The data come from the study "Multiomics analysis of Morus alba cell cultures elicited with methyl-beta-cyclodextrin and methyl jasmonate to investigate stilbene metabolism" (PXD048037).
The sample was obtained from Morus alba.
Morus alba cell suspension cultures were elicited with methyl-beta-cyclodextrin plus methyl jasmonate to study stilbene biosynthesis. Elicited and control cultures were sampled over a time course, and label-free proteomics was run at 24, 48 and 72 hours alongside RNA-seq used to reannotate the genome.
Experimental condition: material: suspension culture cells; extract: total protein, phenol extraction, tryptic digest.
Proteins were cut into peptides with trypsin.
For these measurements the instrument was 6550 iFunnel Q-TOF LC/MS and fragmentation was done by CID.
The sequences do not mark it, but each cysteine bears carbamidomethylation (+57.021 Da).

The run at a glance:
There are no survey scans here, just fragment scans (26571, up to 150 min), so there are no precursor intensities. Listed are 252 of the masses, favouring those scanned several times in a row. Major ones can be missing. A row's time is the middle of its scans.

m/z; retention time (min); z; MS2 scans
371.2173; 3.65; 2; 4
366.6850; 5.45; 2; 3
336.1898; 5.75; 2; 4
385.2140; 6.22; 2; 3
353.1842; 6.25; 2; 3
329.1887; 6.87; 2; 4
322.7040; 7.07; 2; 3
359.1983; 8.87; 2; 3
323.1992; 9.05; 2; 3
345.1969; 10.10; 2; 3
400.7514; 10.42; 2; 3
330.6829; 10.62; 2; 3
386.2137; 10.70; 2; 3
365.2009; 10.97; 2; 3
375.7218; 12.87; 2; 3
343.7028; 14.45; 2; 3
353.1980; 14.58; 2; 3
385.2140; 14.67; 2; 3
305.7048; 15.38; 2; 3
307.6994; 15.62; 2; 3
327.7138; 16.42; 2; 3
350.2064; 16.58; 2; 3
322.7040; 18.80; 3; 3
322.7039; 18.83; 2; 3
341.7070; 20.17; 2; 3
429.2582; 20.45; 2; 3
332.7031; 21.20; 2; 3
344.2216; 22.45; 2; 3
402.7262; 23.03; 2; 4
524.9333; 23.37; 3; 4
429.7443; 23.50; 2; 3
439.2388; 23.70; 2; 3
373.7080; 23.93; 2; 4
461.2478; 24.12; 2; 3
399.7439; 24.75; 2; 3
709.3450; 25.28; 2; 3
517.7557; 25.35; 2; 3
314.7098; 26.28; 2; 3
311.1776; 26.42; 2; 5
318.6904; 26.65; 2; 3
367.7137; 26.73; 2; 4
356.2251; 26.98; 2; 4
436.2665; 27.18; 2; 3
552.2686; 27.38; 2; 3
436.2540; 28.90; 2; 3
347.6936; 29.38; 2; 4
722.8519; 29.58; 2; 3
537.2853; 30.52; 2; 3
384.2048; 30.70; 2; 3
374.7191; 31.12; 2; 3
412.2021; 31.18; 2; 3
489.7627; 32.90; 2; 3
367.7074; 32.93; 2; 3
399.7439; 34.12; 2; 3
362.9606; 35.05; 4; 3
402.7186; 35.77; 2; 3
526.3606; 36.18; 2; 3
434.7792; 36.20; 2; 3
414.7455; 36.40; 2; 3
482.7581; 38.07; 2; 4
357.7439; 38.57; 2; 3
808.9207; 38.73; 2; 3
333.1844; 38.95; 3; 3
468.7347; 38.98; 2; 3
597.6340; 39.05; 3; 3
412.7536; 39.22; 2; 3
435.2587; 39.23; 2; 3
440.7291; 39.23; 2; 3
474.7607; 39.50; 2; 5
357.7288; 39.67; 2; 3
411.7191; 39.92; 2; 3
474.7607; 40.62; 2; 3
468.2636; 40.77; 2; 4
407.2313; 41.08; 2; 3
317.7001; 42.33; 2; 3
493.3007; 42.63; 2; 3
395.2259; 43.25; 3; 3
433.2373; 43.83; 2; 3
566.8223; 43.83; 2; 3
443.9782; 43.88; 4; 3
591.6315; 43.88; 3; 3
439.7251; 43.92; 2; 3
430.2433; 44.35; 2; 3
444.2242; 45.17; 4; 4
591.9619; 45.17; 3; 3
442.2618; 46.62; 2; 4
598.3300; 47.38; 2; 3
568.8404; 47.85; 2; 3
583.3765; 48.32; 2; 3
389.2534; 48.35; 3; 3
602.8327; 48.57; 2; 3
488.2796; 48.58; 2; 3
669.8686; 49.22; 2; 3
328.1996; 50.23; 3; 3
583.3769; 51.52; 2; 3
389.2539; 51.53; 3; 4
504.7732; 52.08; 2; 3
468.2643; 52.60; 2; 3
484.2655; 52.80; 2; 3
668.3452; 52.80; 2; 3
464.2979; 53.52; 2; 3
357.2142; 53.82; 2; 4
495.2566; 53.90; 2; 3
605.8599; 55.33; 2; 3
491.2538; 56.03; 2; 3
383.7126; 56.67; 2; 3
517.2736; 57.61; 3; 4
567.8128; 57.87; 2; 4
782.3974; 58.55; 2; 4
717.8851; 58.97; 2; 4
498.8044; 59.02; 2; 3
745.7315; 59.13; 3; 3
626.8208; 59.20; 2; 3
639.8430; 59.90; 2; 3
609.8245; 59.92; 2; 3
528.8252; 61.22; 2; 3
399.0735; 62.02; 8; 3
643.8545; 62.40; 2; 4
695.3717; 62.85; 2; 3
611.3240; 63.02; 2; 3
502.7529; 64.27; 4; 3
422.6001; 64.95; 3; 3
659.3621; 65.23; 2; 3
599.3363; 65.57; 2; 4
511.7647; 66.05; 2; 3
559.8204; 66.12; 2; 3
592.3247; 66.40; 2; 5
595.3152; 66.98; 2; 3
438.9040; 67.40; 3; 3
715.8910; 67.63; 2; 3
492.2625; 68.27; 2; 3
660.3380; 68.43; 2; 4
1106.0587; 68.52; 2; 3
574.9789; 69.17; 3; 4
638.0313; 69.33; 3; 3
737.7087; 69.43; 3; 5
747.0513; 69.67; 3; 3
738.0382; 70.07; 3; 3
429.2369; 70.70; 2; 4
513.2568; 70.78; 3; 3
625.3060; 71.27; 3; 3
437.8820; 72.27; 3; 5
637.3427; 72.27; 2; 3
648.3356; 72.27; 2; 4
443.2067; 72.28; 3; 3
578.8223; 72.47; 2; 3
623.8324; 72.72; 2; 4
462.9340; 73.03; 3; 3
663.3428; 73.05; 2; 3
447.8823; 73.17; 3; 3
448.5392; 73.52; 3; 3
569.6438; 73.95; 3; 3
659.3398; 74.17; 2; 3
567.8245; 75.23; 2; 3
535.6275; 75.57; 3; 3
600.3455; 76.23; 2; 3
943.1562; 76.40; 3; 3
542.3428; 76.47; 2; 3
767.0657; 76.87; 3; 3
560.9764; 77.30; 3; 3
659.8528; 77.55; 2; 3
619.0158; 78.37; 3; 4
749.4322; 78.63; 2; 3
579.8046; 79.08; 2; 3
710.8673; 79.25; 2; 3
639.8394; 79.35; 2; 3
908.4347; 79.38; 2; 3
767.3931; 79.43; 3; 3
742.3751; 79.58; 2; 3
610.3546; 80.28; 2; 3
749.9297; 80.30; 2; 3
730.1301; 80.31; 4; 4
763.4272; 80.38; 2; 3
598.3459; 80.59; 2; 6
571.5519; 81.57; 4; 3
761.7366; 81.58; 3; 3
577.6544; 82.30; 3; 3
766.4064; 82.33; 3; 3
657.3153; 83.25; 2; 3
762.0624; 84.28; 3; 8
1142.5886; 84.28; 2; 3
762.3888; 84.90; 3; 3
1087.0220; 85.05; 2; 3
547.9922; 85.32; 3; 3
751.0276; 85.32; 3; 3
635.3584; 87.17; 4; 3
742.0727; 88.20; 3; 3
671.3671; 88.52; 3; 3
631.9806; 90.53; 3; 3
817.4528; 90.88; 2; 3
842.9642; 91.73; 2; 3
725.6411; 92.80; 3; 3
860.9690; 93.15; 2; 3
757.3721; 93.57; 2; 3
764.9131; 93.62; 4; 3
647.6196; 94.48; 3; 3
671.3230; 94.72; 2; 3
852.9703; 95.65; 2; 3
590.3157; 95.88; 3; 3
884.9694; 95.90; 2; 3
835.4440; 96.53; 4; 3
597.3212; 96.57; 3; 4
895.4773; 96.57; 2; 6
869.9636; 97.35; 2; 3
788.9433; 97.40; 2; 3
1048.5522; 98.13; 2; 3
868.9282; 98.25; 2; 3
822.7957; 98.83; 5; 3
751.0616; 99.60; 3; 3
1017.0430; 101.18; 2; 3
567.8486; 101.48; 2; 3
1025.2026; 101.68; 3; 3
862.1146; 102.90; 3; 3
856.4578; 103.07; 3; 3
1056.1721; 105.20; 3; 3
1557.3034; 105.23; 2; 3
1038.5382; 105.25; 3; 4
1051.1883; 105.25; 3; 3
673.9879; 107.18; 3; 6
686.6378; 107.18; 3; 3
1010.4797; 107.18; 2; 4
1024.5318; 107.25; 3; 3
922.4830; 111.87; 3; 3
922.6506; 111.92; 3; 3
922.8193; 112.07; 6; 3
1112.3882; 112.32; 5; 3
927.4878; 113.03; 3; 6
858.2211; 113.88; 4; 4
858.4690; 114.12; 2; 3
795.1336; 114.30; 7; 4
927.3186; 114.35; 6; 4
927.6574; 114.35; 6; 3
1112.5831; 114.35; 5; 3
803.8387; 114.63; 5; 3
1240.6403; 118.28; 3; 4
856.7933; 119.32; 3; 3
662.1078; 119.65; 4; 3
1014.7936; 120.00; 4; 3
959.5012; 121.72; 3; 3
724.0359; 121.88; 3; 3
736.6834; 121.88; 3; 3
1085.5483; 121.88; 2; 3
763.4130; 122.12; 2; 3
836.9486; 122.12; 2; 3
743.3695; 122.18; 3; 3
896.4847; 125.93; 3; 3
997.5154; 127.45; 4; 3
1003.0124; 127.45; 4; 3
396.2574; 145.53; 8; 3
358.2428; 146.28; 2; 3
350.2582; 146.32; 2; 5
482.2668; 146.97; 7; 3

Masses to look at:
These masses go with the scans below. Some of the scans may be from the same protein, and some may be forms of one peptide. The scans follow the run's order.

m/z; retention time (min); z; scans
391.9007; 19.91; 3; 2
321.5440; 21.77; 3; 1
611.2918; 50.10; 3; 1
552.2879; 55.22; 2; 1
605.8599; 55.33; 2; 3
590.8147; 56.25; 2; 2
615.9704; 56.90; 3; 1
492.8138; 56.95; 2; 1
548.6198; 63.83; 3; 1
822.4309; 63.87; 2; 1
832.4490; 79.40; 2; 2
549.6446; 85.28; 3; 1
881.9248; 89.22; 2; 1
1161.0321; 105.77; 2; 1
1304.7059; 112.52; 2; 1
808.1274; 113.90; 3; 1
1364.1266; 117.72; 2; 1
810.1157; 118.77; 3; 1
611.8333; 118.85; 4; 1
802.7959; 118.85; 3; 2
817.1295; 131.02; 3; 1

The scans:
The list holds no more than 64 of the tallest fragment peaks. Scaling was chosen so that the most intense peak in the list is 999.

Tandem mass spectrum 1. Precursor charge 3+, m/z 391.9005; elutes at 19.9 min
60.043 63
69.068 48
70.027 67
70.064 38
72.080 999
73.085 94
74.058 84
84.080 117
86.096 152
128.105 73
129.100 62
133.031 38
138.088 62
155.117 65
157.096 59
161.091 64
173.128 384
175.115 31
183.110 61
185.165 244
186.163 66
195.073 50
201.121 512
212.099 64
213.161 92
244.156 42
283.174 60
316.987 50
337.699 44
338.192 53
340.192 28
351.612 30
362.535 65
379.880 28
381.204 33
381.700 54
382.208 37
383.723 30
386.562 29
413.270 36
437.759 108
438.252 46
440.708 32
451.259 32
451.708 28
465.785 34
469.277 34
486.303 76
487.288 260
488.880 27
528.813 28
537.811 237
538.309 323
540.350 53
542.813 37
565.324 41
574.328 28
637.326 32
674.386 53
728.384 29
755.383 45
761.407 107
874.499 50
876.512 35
Candidate peptides: {"VTVISTSPNKK": "almost certain, 99%"}
Protein: mannitol dehydrogenase (L484_002334, W9R066, Morus notabilis)
Assignments:
60.043  Imm-S
70.064  Imm-P
72.080  Imm-V
73.085  Imm-V isotope
84.080  Imm-K-NH3
86.096  Imm-L/I
129.100  y1-H2O
173.128  a2
183.110  b2-H2O
185.165  internal VI-CO
201.121  b2
213.161  internal VI
337.699  y6++
381.204  y7++
413.270  b4
437.759  y8++
469.277  y4-NH3
486.303  y4
487.288  y9++
528.813  y10-H2O++
537.811  y10++
674.386  y6
761.407  y7
874.499  y8

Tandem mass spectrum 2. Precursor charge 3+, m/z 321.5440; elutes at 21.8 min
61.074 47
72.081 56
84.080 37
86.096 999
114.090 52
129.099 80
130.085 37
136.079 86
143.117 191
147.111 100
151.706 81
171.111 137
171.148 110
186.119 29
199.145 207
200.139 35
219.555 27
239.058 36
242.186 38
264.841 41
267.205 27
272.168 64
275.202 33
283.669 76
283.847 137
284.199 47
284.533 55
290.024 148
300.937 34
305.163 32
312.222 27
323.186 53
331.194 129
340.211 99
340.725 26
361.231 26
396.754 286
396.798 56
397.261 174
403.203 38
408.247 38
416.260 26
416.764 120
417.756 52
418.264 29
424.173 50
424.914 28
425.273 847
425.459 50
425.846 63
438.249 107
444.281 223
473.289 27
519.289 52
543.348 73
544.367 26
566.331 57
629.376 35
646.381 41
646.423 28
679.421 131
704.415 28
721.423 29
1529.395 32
Candidate peptides: {"IGLLKPHGK": "almost certain, 99%"}
Protein: mannitol dehydrogenase (L484_002334, W9R066, Morus notabilis)
Assignments:
84.080  Imm-K-NH3
86.096  Imm-L/I
130.085  y1-NH3
143.117  a2
147.111  y1
171.111  b2
242.186  internal LK
283.669  y5++
283.847  y8+++
284.199  b3
340.211  y6++
396.754  y7++
425.273  y8++
438.249  y4
566.331  y5
679.421  y6

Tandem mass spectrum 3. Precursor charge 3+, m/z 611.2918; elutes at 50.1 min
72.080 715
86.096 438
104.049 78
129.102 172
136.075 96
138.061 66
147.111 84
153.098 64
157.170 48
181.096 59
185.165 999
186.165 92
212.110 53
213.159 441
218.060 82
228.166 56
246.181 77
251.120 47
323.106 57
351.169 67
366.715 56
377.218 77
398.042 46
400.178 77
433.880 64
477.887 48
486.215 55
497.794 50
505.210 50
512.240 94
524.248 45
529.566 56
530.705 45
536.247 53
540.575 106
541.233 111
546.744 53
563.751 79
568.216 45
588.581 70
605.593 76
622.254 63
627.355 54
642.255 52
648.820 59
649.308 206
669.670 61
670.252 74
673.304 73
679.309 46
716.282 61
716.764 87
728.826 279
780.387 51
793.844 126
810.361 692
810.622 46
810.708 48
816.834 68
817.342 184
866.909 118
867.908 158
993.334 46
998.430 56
Candidate peptides: {"VLYCGICHSDLHMVK": "almost certain, 99%"}
Protein: mannitol dehydrogenase (L484_002334, W9R066, Morus notabilis)
Assignments:
72.080  Imm-V
86.096  Imm-L/I
104.049  Imm-M
129.102  y1-H2O
136.075  Imm-Y
147.111  y1
185.165  a2
213.159  b2
218.060  internal CG
246.181  y2
377.218  y3
536.247  b4
540.575  y13+++
563.751  y9++
627.355  y5
648.820  y11++
728.826  y12++
793.844  b13++
810.361  y13++
866.909  y14++

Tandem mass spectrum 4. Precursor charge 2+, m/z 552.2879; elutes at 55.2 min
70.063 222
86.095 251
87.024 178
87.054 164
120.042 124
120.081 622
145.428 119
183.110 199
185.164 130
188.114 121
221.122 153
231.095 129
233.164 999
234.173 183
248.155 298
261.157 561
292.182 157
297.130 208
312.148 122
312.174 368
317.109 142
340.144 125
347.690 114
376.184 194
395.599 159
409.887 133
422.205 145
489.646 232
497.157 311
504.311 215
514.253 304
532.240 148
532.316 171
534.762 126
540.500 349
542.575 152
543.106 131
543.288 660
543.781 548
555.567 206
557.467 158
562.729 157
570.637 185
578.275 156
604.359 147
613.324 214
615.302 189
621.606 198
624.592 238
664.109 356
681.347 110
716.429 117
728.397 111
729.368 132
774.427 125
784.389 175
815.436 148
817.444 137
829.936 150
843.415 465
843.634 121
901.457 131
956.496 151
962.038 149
Candidate peptides: no reliable match

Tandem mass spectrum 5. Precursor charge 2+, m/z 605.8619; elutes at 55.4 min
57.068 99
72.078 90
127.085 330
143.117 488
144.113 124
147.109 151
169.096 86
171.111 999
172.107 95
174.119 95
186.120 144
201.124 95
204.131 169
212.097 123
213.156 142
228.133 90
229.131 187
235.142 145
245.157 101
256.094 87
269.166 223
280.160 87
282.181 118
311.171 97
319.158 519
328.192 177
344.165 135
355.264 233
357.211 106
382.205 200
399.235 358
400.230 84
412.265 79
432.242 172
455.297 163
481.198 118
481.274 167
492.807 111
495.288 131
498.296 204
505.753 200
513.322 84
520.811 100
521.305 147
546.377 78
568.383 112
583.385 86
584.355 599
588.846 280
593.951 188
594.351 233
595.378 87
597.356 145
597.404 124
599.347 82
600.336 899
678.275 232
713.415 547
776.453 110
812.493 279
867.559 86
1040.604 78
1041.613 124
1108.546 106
Candidate peptides: unknown

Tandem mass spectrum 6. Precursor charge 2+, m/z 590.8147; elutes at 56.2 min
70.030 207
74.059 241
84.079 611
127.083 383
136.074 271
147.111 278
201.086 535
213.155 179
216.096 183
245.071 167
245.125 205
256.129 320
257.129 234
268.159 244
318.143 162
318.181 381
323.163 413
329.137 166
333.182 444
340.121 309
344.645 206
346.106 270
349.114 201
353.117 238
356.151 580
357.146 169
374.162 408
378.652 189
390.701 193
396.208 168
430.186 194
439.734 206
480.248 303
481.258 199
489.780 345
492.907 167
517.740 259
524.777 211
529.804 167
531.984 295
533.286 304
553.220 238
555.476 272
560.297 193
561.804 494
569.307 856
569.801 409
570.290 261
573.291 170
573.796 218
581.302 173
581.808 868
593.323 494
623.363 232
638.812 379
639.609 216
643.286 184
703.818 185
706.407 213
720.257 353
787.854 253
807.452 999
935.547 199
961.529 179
Candidate peptides: {"DEKTLLFGEK via the M+1 peak": "highly likely, 95%"}
Protein: Glyceraldehyde-3-phosphate dehydrogenase (L484_006912, W9SF99, Morus notabilis)
Assignments:
74.059  Imm-T
84.079  Imm-K-NH3
147.111  y1
245.071  b2
581.302  prec-H2O++
581.808  prec-H2O++ isotope
593.323  y5
706.407  y6
807.452  y7
935.547  y8

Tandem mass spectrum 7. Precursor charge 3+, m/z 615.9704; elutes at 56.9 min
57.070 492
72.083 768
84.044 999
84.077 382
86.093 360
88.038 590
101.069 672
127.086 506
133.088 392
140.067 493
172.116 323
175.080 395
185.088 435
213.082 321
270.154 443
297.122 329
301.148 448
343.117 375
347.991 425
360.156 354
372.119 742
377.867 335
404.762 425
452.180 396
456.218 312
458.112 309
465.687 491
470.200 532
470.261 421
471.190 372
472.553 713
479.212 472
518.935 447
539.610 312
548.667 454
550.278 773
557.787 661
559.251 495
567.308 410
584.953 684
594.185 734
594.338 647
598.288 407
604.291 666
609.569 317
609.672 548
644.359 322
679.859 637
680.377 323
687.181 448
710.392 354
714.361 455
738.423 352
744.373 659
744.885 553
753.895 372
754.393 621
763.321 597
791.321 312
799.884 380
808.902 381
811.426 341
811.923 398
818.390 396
Candidate peptides: {"ETQEMIDFAAK[+43.0058]HNIR": "less likely, 30%", "something unlisted": "more likely than not, 70%"}
Protein: mannitol dehydrogenase (L484_002334, W9R066, Morus notabilis), if the peptide is right
Assignments:
84.044  Imm-E-H2O
86.093  Imm-L/I
88.038  Imm-D
101.069  Imm-Q
213.082  b2-H2O
270.154  y4++
557.787  y9++
679.859  y11++
710.392  y5
744.373  y12++
799.884  y13-NH3++

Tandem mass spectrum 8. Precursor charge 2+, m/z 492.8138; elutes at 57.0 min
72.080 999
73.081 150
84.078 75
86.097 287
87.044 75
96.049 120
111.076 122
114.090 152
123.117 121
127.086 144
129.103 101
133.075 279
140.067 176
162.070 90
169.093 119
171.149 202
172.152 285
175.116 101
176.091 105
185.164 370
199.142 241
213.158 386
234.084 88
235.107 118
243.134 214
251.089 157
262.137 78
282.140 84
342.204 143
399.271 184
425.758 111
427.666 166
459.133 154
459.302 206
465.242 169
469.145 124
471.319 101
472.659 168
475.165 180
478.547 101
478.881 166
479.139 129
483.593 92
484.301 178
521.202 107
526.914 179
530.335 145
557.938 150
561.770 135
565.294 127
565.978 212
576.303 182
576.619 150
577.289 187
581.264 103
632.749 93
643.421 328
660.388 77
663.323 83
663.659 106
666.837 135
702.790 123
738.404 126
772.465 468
Candidate peptides: {"VLELALK[+43.0058]R": "highly likely, 90%"}
Protein: Chaperonin CPN60-2 (L484_026878, W9RE69, Morus notabilis)
Assignments:
72.080  Imm-V
86.097  Imm-L/I
175.116  y1
185.164  a2
213.158  b2
342.204  b3
459.302  y3
484.301  prec-NH3++
530.335  y4
643.421  y5
772.465  y6

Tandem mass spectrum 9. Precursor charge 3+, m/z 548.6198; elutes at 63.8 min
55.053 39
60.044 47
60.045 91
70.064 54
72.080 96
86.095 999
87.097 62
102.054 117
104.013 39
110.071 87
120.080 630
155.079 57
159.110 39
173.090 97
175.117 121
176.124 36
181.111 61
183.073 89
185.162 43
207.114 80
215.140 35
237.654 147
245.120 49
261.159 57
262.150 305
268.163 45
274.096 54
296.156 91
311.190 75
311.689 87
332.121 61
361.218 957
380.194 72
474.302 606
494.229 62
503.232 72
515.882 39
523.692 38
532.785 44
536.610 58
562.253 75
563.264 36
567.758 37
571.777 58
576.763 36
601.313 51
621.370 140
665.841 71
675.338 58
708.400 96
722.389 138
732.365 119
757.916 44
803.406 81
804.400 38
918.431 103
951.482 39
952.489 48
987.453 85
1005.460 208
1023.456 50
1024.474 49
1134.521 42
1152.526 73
Candidate peptides: {"EAIEHLGADSFLVSR": "almost certain, 99%"}
Protein: mannitol dehydrogenase (L484_002334, W9R066, Morus notabilis)
Assignments:
60.044  Imm-S
72.080  Imm-V
86.095  Imm-L/I
87.097  Imm-L/I isotope
102.054  a1
110.071  Imm-H
120.080  Imm-F
173.090  a2
175.117  y1
181.111  y3++
183.073  b2-H2O
237.654  y4++
245.120  y2-NH3
261.159  internal FL
262.150  y2
296.156  b3-H2O
311.190  y5++
361.218  y3
380.194  internal IEH
474.302  y4
503.232  b10-H2O++
532.785  y10++
562.253  b5-H2O
576.763  b11-H2O++
601.313  y11++
621.370  y5
665.841  y12++
675.338  b6-H2O
708.400  y6
722.389  y13++
732.365  b7-H2O
757.916  y14++
803.406  b8-H2O
918.431  b9-H2O
951.482  y9
1005.460  b10-H2O
1023.456  b10
1152.526  b11-H2O

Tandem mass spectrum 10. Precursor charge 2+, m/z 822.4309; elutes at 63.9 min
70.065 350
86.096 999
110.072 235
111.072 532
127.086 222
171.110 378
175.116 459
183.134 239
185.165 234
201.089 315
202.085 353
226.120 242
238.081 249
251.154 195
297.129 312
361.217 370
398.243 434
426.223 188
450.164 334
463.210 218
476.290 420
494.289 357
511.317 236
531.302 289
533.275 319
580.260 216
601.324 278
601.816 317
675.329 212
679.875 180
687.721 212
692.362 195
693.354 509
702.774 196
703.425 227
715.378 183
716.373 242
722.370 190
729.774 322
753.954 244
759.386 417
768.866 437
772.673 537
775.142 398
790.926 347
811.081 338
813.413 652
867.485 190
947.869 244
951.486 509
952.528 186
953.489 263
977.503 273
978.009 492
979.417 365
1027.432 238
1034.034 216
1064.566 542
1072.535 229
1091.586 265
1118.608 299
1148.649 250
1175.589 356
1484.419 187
Same neutral mass as scan 9, at another charge and at about the same time. Shared peaks include that scan's y1, y3, y9 and y11++.
Candidate peptides: {"EAIEHLGADSFLVSR": "highly likely, 90%"}
Protein: mannitol dehydrogenase (L484_002334, W9R066, Morus notabilis)
Assignments:
86.096  Imm-L/I
110.072  Imm-H
175.116  y1
201.089  b2
361.217  y3
601.324  y11++
693.354  b6
722.370  y13++
813.413  prec-H2O++
951.486  y9
1064.566  y10

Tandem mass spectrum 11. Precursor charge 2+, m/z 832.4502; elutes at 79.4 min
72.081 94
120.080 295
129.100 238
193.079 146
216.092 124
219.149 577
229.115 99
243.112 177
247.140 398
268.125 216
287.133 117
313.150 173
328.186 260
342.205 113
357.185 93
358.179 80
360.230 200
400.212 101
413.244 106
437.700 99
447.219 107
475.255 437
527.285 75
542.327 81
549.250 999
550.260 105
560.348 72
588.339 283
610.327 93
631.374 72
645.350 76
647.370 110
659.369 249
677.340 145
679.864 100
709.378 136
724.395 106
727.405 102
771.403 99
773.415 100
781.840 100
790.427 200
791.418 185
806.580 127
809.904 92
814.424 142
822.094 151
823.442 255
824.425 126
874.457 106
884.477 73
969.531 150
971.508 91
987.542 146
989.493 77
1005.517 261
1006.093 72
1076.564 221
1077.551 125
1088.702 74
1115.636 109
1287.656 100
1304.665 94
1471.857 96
Candidate peptides: {"FVIDIANTLKPSTASS": "almost certain, 99%"}
Protein: mannitol dehydrogenase (L484_002334, W9R066, Morus notabilis)
Assignments:
72.081  Imm-V
120.080  Imm-F
193.079  y2
219.149  a2
229.115  internal ID
247.140  b2
287.133  internal ANT
328.186  internal VID
360.230  b3
475.255  b4
549.250  y6
588.339  b5
631.374  a6
659.369  b6
677.340  y7
709.378  y14++
727.405  b14-H2O++
771.403  b15-NH3++
773.415  b7
790.427  y8
823.442  prec-H2O++
874.457  b8
969.531  b9-H2O
987.542  b9
1005.517  y10
1076.564  y11
1115.636  b10
1287.656  y13-NH3
1304.665  y13

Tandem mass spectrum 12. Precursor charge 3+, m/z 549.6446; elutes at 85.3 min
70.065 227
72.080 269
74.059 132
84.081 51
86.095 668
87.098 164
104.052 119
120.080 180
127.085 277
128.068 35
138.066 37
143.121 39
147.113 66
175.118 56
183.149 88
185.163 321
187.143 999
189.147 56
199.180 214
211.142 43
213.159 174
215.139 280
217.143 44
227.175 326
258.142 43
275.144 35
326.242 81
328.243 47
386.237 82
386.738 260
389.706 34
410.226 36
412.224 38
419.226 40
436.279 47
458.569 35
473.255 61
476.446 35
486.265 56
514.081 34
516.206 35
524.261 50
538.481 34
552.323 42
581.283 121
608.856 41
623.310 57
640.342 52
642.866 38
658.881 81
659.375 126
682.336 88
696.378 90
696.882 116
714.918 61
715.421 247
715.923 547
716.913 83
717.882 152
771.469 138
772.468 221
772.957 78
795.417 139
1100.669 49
Candidate peptides: {"VLPSLNGK[+43.0058]LTGMAFR": "less likely, 30%", "VLPELNGKLTGMAFR via the M+1 peak": "less likely, 5%", "something unlisted": "more likely than not, 65%"}
Different peptides fit this precursor.
Protein: Glyceraldehyde-3-phosphate dehydrogenase (L484_006912, W9SF99, Morus notabilis), if the peptide is right
Assignments (first sequence):
70.065  Imm-P
72.080  Imm-V
74.059  Imm-T
86.095  Imm-L/I
87.098  Imm-L/I isotope
104.052  Imm-M
120.080  Imm-F
175.118  y1
185.163  a2
213.159  b2
386.237  internal K[+43.0058]LT
389.706  y7-NH3++
524.261  y4
581.283  y5
640.342  internal PSLNGK[+43.0058]
682.336  y6
717.882  y13++
795.417  y7

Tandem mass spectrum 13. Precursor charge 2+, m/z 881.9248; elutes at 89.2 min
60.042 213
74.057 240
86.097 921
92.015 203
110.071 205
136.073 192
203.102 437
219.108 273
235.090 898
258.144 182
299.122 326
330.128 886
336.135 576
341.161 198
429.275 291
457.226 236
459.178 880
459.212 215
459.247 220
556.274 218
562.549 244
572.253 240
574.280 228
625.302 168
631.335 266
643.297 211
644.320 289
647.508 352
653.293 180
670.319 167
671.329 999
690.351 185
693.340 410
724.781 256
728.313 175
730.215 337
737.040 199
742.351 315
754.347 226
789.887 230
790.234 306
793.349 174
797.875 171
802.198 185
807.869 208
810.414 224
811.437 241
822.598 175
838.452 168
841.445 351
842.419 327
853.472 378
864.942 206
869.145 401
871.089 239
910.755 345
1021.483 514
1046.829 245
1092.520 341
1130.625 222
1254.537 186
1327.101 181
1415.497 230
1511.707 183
Candidate peptides: {"DDVELVAVNDPFITTD": "almost certain, 99%"}
Protein: Glyceraldehyde-3-phosphate dehydrogenase (L484_006912, W9SF99, Morus notabilis)
Assignments:
86.097  Imm-L/I
235.090  y2
330.128  b3
336.135  y3
457.226  internal DVEL
459.178  b4
572.253  b5
671.329  b6
693.340  y6
742.351  b7
841.445  b8
1021.483  y9
1092.520  y10
1511.707  b14-NH3

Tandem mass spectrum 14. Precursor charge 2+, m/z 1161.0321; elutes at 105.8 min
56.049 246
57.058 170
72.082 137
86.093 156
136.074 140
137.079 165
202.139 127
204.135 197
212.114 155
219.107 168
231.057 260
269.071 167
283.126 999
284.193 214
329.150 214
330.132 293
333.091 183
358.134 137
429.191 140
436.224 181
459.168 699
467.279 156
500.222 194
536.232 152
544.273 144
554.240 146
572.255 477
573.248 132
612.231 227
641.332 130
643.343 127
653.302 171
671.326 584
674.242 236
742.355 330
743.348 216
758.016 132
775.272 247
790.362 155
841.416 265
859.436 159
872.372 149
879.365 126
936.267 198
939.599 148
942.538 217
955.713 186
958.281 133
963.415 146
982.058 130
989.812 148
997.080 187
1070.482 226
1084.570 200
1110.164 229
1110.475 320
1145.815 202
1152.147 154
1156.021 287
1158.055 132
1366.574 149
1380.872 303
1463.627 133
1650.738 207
Relative to scan 13, this peptide measures about 558.21 Da heavier. Recurring here: that scan's b3, b4, b5, b6 and b7. Moved by the same mass: that scan's y10 to 1650.738 (y14 here).
Candidate peptides: {"DDVELVAVNDPFITTDYMTY": "almost certain, 99%"}
Protein: Glyceraldehyde-3-phosphate dehydrogenase (L484_006912, W9SF99, Morus notabilis)
Assignments:
72.082  Imm-V
86.093  Imm-L/I
136.074  Imm-Y
231.057  b2
283.126  y2
284.193  internal LVA
330.132  b3
459.168  b4
554.240  b5-H2O
572.255  b5
653.302  b6-H2O
671.326  b6
674.242  y5-H2O
742.355  b7
841.416  b8
1070.482  b10
1366.574  y11
1463.627  y12-NH3
1650.738  y14

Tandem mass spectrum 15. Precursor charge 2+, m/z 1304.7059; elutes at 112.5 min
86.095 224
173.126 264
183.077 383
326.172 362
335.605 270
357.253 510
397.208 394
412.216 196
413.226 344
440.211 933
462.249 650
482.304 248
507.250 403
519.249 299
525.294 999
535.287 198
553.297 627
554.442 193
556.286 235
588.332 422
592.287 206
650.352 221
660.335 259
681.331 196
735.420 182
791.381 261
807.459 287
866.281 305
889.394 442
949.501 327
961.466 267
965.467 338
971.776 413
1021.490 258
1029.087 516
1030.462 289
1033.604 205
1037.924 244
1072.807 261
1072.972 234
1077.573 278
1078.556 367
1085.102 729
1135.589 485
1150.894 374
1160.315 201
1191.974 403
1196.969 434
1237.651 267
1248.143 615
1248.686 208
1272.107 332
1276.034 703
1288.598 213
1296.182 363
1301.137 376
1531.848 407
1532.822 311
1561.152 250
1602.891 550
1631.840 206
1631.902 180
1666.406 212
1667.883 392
Candidate peptides: {"IPDNLPLDAGAPLLCAGITVYSPLK": "highly likely, 90%"}
Protein: mannitol dehydrogenase (L484_002334, W9R066, Morus notabilis)
Assignments:
86.095  Imm-L/I
326.172  b3
357.253  y3
397.208  internal PLDA
412.216  a4
440.211  b4
535.287  b5-H2O
553.297  b5
650.352  b6
807.459  y7
949.501  b9
1077.573  b11
1085.102  y21++
1248.143  y24++
1296.182  prec-NH3++
1531.848  y14
1602.891  y15
1631.840  b16

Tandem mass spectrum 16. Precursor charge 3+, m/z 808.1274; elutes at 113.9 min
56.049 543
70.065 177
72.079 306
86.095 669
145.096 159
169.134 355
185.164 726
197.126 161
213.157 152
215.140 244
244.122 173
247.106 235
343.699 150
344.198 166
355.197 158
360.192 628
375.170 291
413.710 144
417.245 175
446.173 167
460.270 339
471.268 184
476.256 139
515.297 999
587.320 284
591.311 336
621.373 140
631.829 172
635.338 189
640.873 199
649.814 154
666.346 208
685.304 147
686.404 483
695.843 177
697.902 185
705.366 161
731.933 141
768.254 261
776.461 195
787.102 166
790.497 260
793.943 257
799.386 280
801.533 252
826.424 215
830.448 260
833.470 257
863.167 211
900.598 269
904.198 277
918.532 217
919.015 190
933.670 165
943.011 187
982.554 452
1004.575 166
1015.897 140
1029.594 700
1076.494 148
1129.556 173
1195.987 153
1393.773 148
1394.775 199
Candidate peptides: {"LVM[+15.9949]VGAPEKPLELPVFPLLMGR": "highly likely, 90%"}
Protein: mannitol dehydrogenase (L484_002334, W9R066, Morus notabilis)
Assignments:
70.065  Imm-P
72.079  Imm-V
86.095  Imm-L/I
185.164  a2
213.157  b2
343.699  y6++
344.198  internal PVF
355.197  internal PEK
360.192  b3
375.170  internal M[+15.9949]VGA
417.245  y7++
471.268  b9++
476.256  y4
515.297  y9++
587.320  b6
686.404  y6
833.470  y7
918.532  y16++
982.554  y18++
1029.594  y9
1393.773  b13
1394.775  b13 isotope

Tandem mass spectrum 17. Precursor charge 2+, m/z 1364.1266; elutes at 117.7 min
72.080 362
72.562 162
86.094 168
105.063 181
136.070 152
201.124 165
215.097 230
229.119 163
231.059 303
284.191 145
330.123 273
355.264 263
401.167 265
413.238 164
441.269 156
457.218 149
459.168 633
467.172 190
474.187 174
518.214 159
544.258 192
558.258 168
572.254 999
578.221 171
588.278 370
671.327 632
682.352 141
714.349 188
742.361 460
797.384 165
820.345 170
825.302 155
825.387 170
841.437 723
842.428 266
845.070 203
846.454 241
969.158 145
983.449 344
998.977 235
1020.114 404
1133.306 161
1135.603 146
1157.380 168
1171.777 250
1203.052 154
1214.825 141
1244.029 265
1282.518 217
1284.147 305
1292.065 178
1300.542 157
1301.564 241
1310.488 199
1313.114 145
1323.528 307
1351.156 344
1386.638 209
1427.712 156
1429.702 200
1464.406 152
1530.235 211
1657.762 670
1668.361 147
Compared with scan 14, this peptide measures about 406.19 Da heavier. The peaks in common include scan 14's b2, b4, b5, b6 and b7.
Candidate peptides: {"DDVELVAVNDPFITTDYMTYMFK": "highly likely, 90%"}
Protein: Glyceraldehyde-3-phosphate dehydrogenase (L484_006912, W9SF99, Morus notabilis)
Assignments:
72.080  Imm-V
86.094  Imm-L/I
231.059  b2
413.238  internal ELVA
441.269  internal VELV
459.168  b4
544.258  a5
572.254  b5
588.278  y4
671.327  b6
742.361  b7
841.437  b8
983.449  y7
1300.542  y10
1427.712  b13
1657.762  y13

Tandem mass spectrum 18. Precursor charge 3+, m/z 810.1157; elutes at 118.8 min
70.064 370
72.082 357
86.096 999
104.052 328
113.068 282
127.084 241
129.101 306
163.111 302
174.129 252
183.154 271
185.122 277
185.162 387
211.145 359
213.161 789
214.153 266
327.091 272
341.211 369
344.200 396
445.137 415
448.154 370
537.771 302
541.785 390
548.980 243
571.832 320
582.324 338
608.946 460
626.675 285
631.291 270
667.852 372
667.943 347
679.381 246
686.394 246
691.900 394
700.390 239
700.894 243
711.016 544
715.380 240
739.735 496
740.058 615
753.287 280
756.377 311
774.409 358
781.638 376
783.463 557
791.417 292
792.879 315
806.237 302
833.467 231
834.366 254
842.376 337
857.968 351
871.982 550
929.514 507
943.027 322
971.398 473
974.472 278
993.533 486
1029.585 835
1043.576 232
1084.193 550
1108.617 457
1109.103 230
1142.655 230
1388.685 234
Candidate peptides: {"LVMVGAPEKPLELPVFPLLMGR with a sodium ion in place of a proton (+21.982 Da); the site is not settled": "about even, 40%", "something unlisted": "about even, 60%"}
Protein: mannitol dehydrogenase (L484_002334, W9R066, Morus notabilis), if the peptide is right
Assignments:
70.064  Imm-P
72.082  Imm-V
86.096  Imm-L/I
104.052  Imm-M
185.162  a2
213.161  b2
344.200  b3
571.832  y10++
686.394  y6
700.390  b13++
700.894  b13++ isotope
833.467  y7
871.982  b16++
929.514  y16++
993.533  y18++
1029.585  y9
1108.617  y20++
1142.655  y10

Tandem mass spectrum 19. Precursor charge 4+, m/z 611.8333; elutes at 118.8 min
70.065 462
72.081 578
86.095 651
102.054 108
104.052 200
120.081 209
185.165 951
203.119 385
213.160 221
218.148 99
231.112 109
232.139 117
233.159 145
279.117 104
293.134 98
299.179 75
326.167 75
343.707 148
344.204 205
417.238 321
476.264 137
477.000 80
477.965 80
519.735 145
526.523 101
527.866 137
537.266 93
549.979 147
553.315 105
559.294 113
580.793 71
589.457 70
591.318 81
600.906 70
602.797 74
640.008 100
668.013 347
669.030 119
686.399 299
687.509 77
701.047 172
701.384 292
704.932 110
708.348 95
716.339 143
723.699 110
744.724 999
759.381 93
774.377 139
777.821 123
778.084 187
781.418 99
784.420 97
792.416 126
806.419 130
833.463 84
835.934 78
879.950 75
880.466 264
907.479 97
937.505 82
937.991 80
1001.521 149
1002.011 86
Candidate peptides: {"LVMVGAPEKPLELPVFPLLMGR with a calcium ion in place of two protons (+37.947 Da); the site is not settled": "about even, 40%", "something unlisted": "about even, 60%"}
Protein: mannitol dehydrogenase (L484_002334, W9R066, Morus notabilis), if the peptide is right
Assignments:
70.065  Imm-P
72.081  Imm-V
86.095  Imm-L/I
102.054  Imm-E
104.052  Imm-M
120.081  Imm-F
185.165  a2
213.160  b2
232.139  y2
343.707  y6++
344.204  b3
417.238  y7++
476.264  y4
553.315  b6-H2O
668.013  y18+++
686.399  y6
701.047  y19+++
701.384  y19+++ isotope
744.724  y20+++
806.419  b15++
833.463  y7
879.950  b16++
880.466  y15-NH3++
937.505  y16++
1001.521  y18++

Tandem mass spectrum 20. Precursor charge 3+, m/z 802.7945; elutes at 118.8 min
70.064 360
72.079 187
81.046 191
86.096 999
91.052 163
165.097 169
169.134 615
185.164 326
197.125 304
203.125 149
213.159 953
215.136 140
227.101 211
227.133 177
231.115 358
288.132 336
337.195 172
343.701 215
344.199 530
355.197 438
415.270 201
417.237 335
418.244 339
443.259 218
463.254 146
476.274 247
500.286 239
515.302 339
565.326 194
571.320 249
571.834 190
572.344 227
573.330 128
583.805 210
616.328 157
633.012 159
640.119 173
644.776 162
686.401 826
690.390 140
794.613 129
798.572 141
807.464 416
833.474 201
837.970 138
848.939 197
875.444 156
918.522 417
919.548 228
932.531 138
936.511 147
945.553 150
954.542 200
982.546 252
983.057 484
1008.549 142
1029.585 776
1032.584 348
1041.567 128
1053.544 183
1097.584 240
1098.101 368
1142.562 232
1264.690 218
Against scan 16, this peptide measures about 16.00 Da lighter. The peaks in common include scan 16's y6, y6++, y7, y7++, y9, y9++, y16++ and y18++. Shifted by that mass: that scan's b3 to 344.199, b6 to 571.320.
Candidate peptides: {"LVMVGAPEKPLELPVFPLLMGR": "almost certain, 99%"}
Protein: mannitol dehydrogenase (L484_002334, W9R066, Morus notabilis)
Assignments:
70.064  Imm-P
72.079  Imm-V
86.096  Imm-L/I
185.164  a2
213.159  b2
227.101  internal PE
231.115  internal VM
343.701  y6++
344.199  b3
355.197  internal PEK
415.270  a4
417.237  y7++
443.259  b4
463.254  b9++
476.274  y4
500.286  b5
515.302  y9++
571.320  b6
571.834  y10++
686.401  y6
833.474  y7
918.522  y16++
932.531  y8
982.546  y18++
1029.585  y9
1097.584  y20++
1264.690  b12

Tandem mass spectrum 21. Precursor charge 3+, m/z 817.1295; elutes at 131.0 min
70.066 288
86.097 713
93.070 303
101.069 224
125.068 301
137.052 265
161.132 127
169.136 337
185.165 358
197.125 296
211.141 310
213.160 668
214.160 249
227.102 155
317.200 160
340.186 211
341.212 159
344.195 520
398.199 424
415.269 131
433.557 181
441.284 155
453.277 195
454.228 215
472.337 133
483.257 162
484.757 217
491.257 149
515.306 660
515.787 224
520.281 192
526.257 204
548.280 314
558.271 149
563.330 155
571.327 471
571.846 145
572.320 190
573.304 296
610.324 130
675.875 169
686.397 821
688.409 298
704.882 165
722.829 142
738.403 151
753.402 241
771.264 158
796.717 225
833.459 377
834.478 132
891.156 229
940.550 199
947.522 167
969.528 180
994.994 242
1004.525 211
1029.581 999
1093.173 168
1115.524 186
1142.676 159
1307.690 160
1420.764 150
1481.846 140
Candidate peptides: {"LVMVGAPEK[+43.0058]PLELPVFPLLMGR": "less likely, 35%", "something unlisted": "more likely than not, 65%"}
Protein: mannitol dehydrogenase (L484_002334, W9R066, Morus notabilis), if the peptide is right
Assignments:
70.066  Imm-P
86.097  Imm-L/I
185.165  a2
211.141  internal PL
213.160  b2
227.102  internal PE
340.186  internal PLE
344.195  b3
398.199  internal PEK[+43.0058]
484.757  b9++
515.306  y9++
563.330  y10-NH3++
571.327  b6
571.846  y10++
572.320  y5-NH3
686.397  y6
833.459  y7
1029.581  y9
1142.676  y10
1307.690  b12
1420.764  b13
1481.846  y13

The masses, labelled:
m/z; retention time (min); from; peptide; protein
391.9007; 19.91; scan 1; VTVISTSPNKK; mannitol dehydrogenase (W9R066)
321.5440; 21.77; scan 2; IGLLKPHGK; mannitol dehydrogenase (W9R066)
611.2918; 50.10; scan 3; VLYCGICHSDLHMVK; mannitol dehydrogenase (W9R066)
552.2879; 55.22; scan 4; not assigned; -
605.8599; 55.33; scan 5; not assigned; -
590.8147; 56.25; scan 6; DEKTLLFGEK via the M+1 peak; Glyceraldehyde-3-phosphate dehydrogenase (W9SF99)
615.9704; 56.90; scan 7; ETQEMIDFAAK[+43.0058]HNIR (only a guess); mannitol dehydrogenase (W9R066), if the peptide is right
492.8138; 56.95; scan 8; VLELALK[+43.0058]R; Chaperonin CPN60-2 (W9RE69)
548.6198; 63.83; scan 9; EAIEHLGADSFLVSR; mannitol dehydrogenase (W9R066)
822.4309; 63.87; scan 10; EAIEHLGADSFLVSR; mannitol dehydrogenase (W9R066)
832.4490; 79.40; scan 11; FVIDIANTLKPSTASS; mannitol dehydrogenase (W9R066)
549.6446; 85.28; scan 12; VLPSLNGK[+43.0058]LTGMAFR (only a guess); Glyceraldehyde-3-phosphate dehydrogenase (W9SF99), if the peptide is right
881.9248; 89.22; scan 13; DDVELVAVNDPFITTD; Glyceraldehyde-3-phosphate dehydrogenase (W9SF99)
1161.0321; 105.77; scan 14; DDVELVAVNDPFITTDYMTY; Glyceraldehyde-3-phosphate dehydrogenase (W9SF99)
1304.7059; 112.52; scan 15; IPDNLPLDAGAPLLCAGITVYSPLK; mannitol dehydrogenase (W9R066)
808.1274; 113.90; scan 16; LVM[+15.9949]VGAPEKPLELPVFPLLMGR; mannitol dehydrogenase (W9R066)
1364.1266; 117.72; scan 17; DDVELVAVNDPFITTDYMTYMFK; Glyceraldehyde-3-phosphate dehydrogenase (W9SF99)
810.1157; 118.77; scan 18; LVMVGAPEKPLELPVFPLLMGR + a sodium ion in place of a proton (+21.982 Da) (site open) (only a guess); mannitol dehydrogenase (W9R066), if the peptide is right
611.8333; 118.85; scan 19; LVMVGAPEKPLELPVFPLLMGR and a calcium ion in place of two protons (+37.947 Da), position not fixed by the fragments (only a guess); mannitol dehydrogenase (W9R066), if the peptide is right
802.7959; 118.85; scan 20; LVMVGAPEKPLELPVFPLLMGR; mannitol dehydrogenase (W9R066)
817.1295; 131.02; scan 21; LVMVGAPEK[+43.0058]PLELPVFPLLMGR (only a guess); mannitol dehydrogenase (W9R066), if the peptide is right

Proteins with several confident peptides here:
- Scans 1, 2, 3, 9, 10, 11, 15, 16 and 20: 7 peptides of mannitol dehydrogenase (L484_002334, W9R066, Morus notabilis). These scans cover residues 44-58, 152-176, 210-220, 222-236, 265-295 and 349-364 of its 364 residues. Scans 7, 18, 19 and 21 may belong here too.
- Scans 6, 13, 14 and 17: 4 peptides of Glyceraldehyde-3-phosphate dehydrogenase (L484_006912, W9SF99, Morus notabilis). These scans cover residues 38-60 and 77-86 of its 349 residues. Scan 12 may belong here too.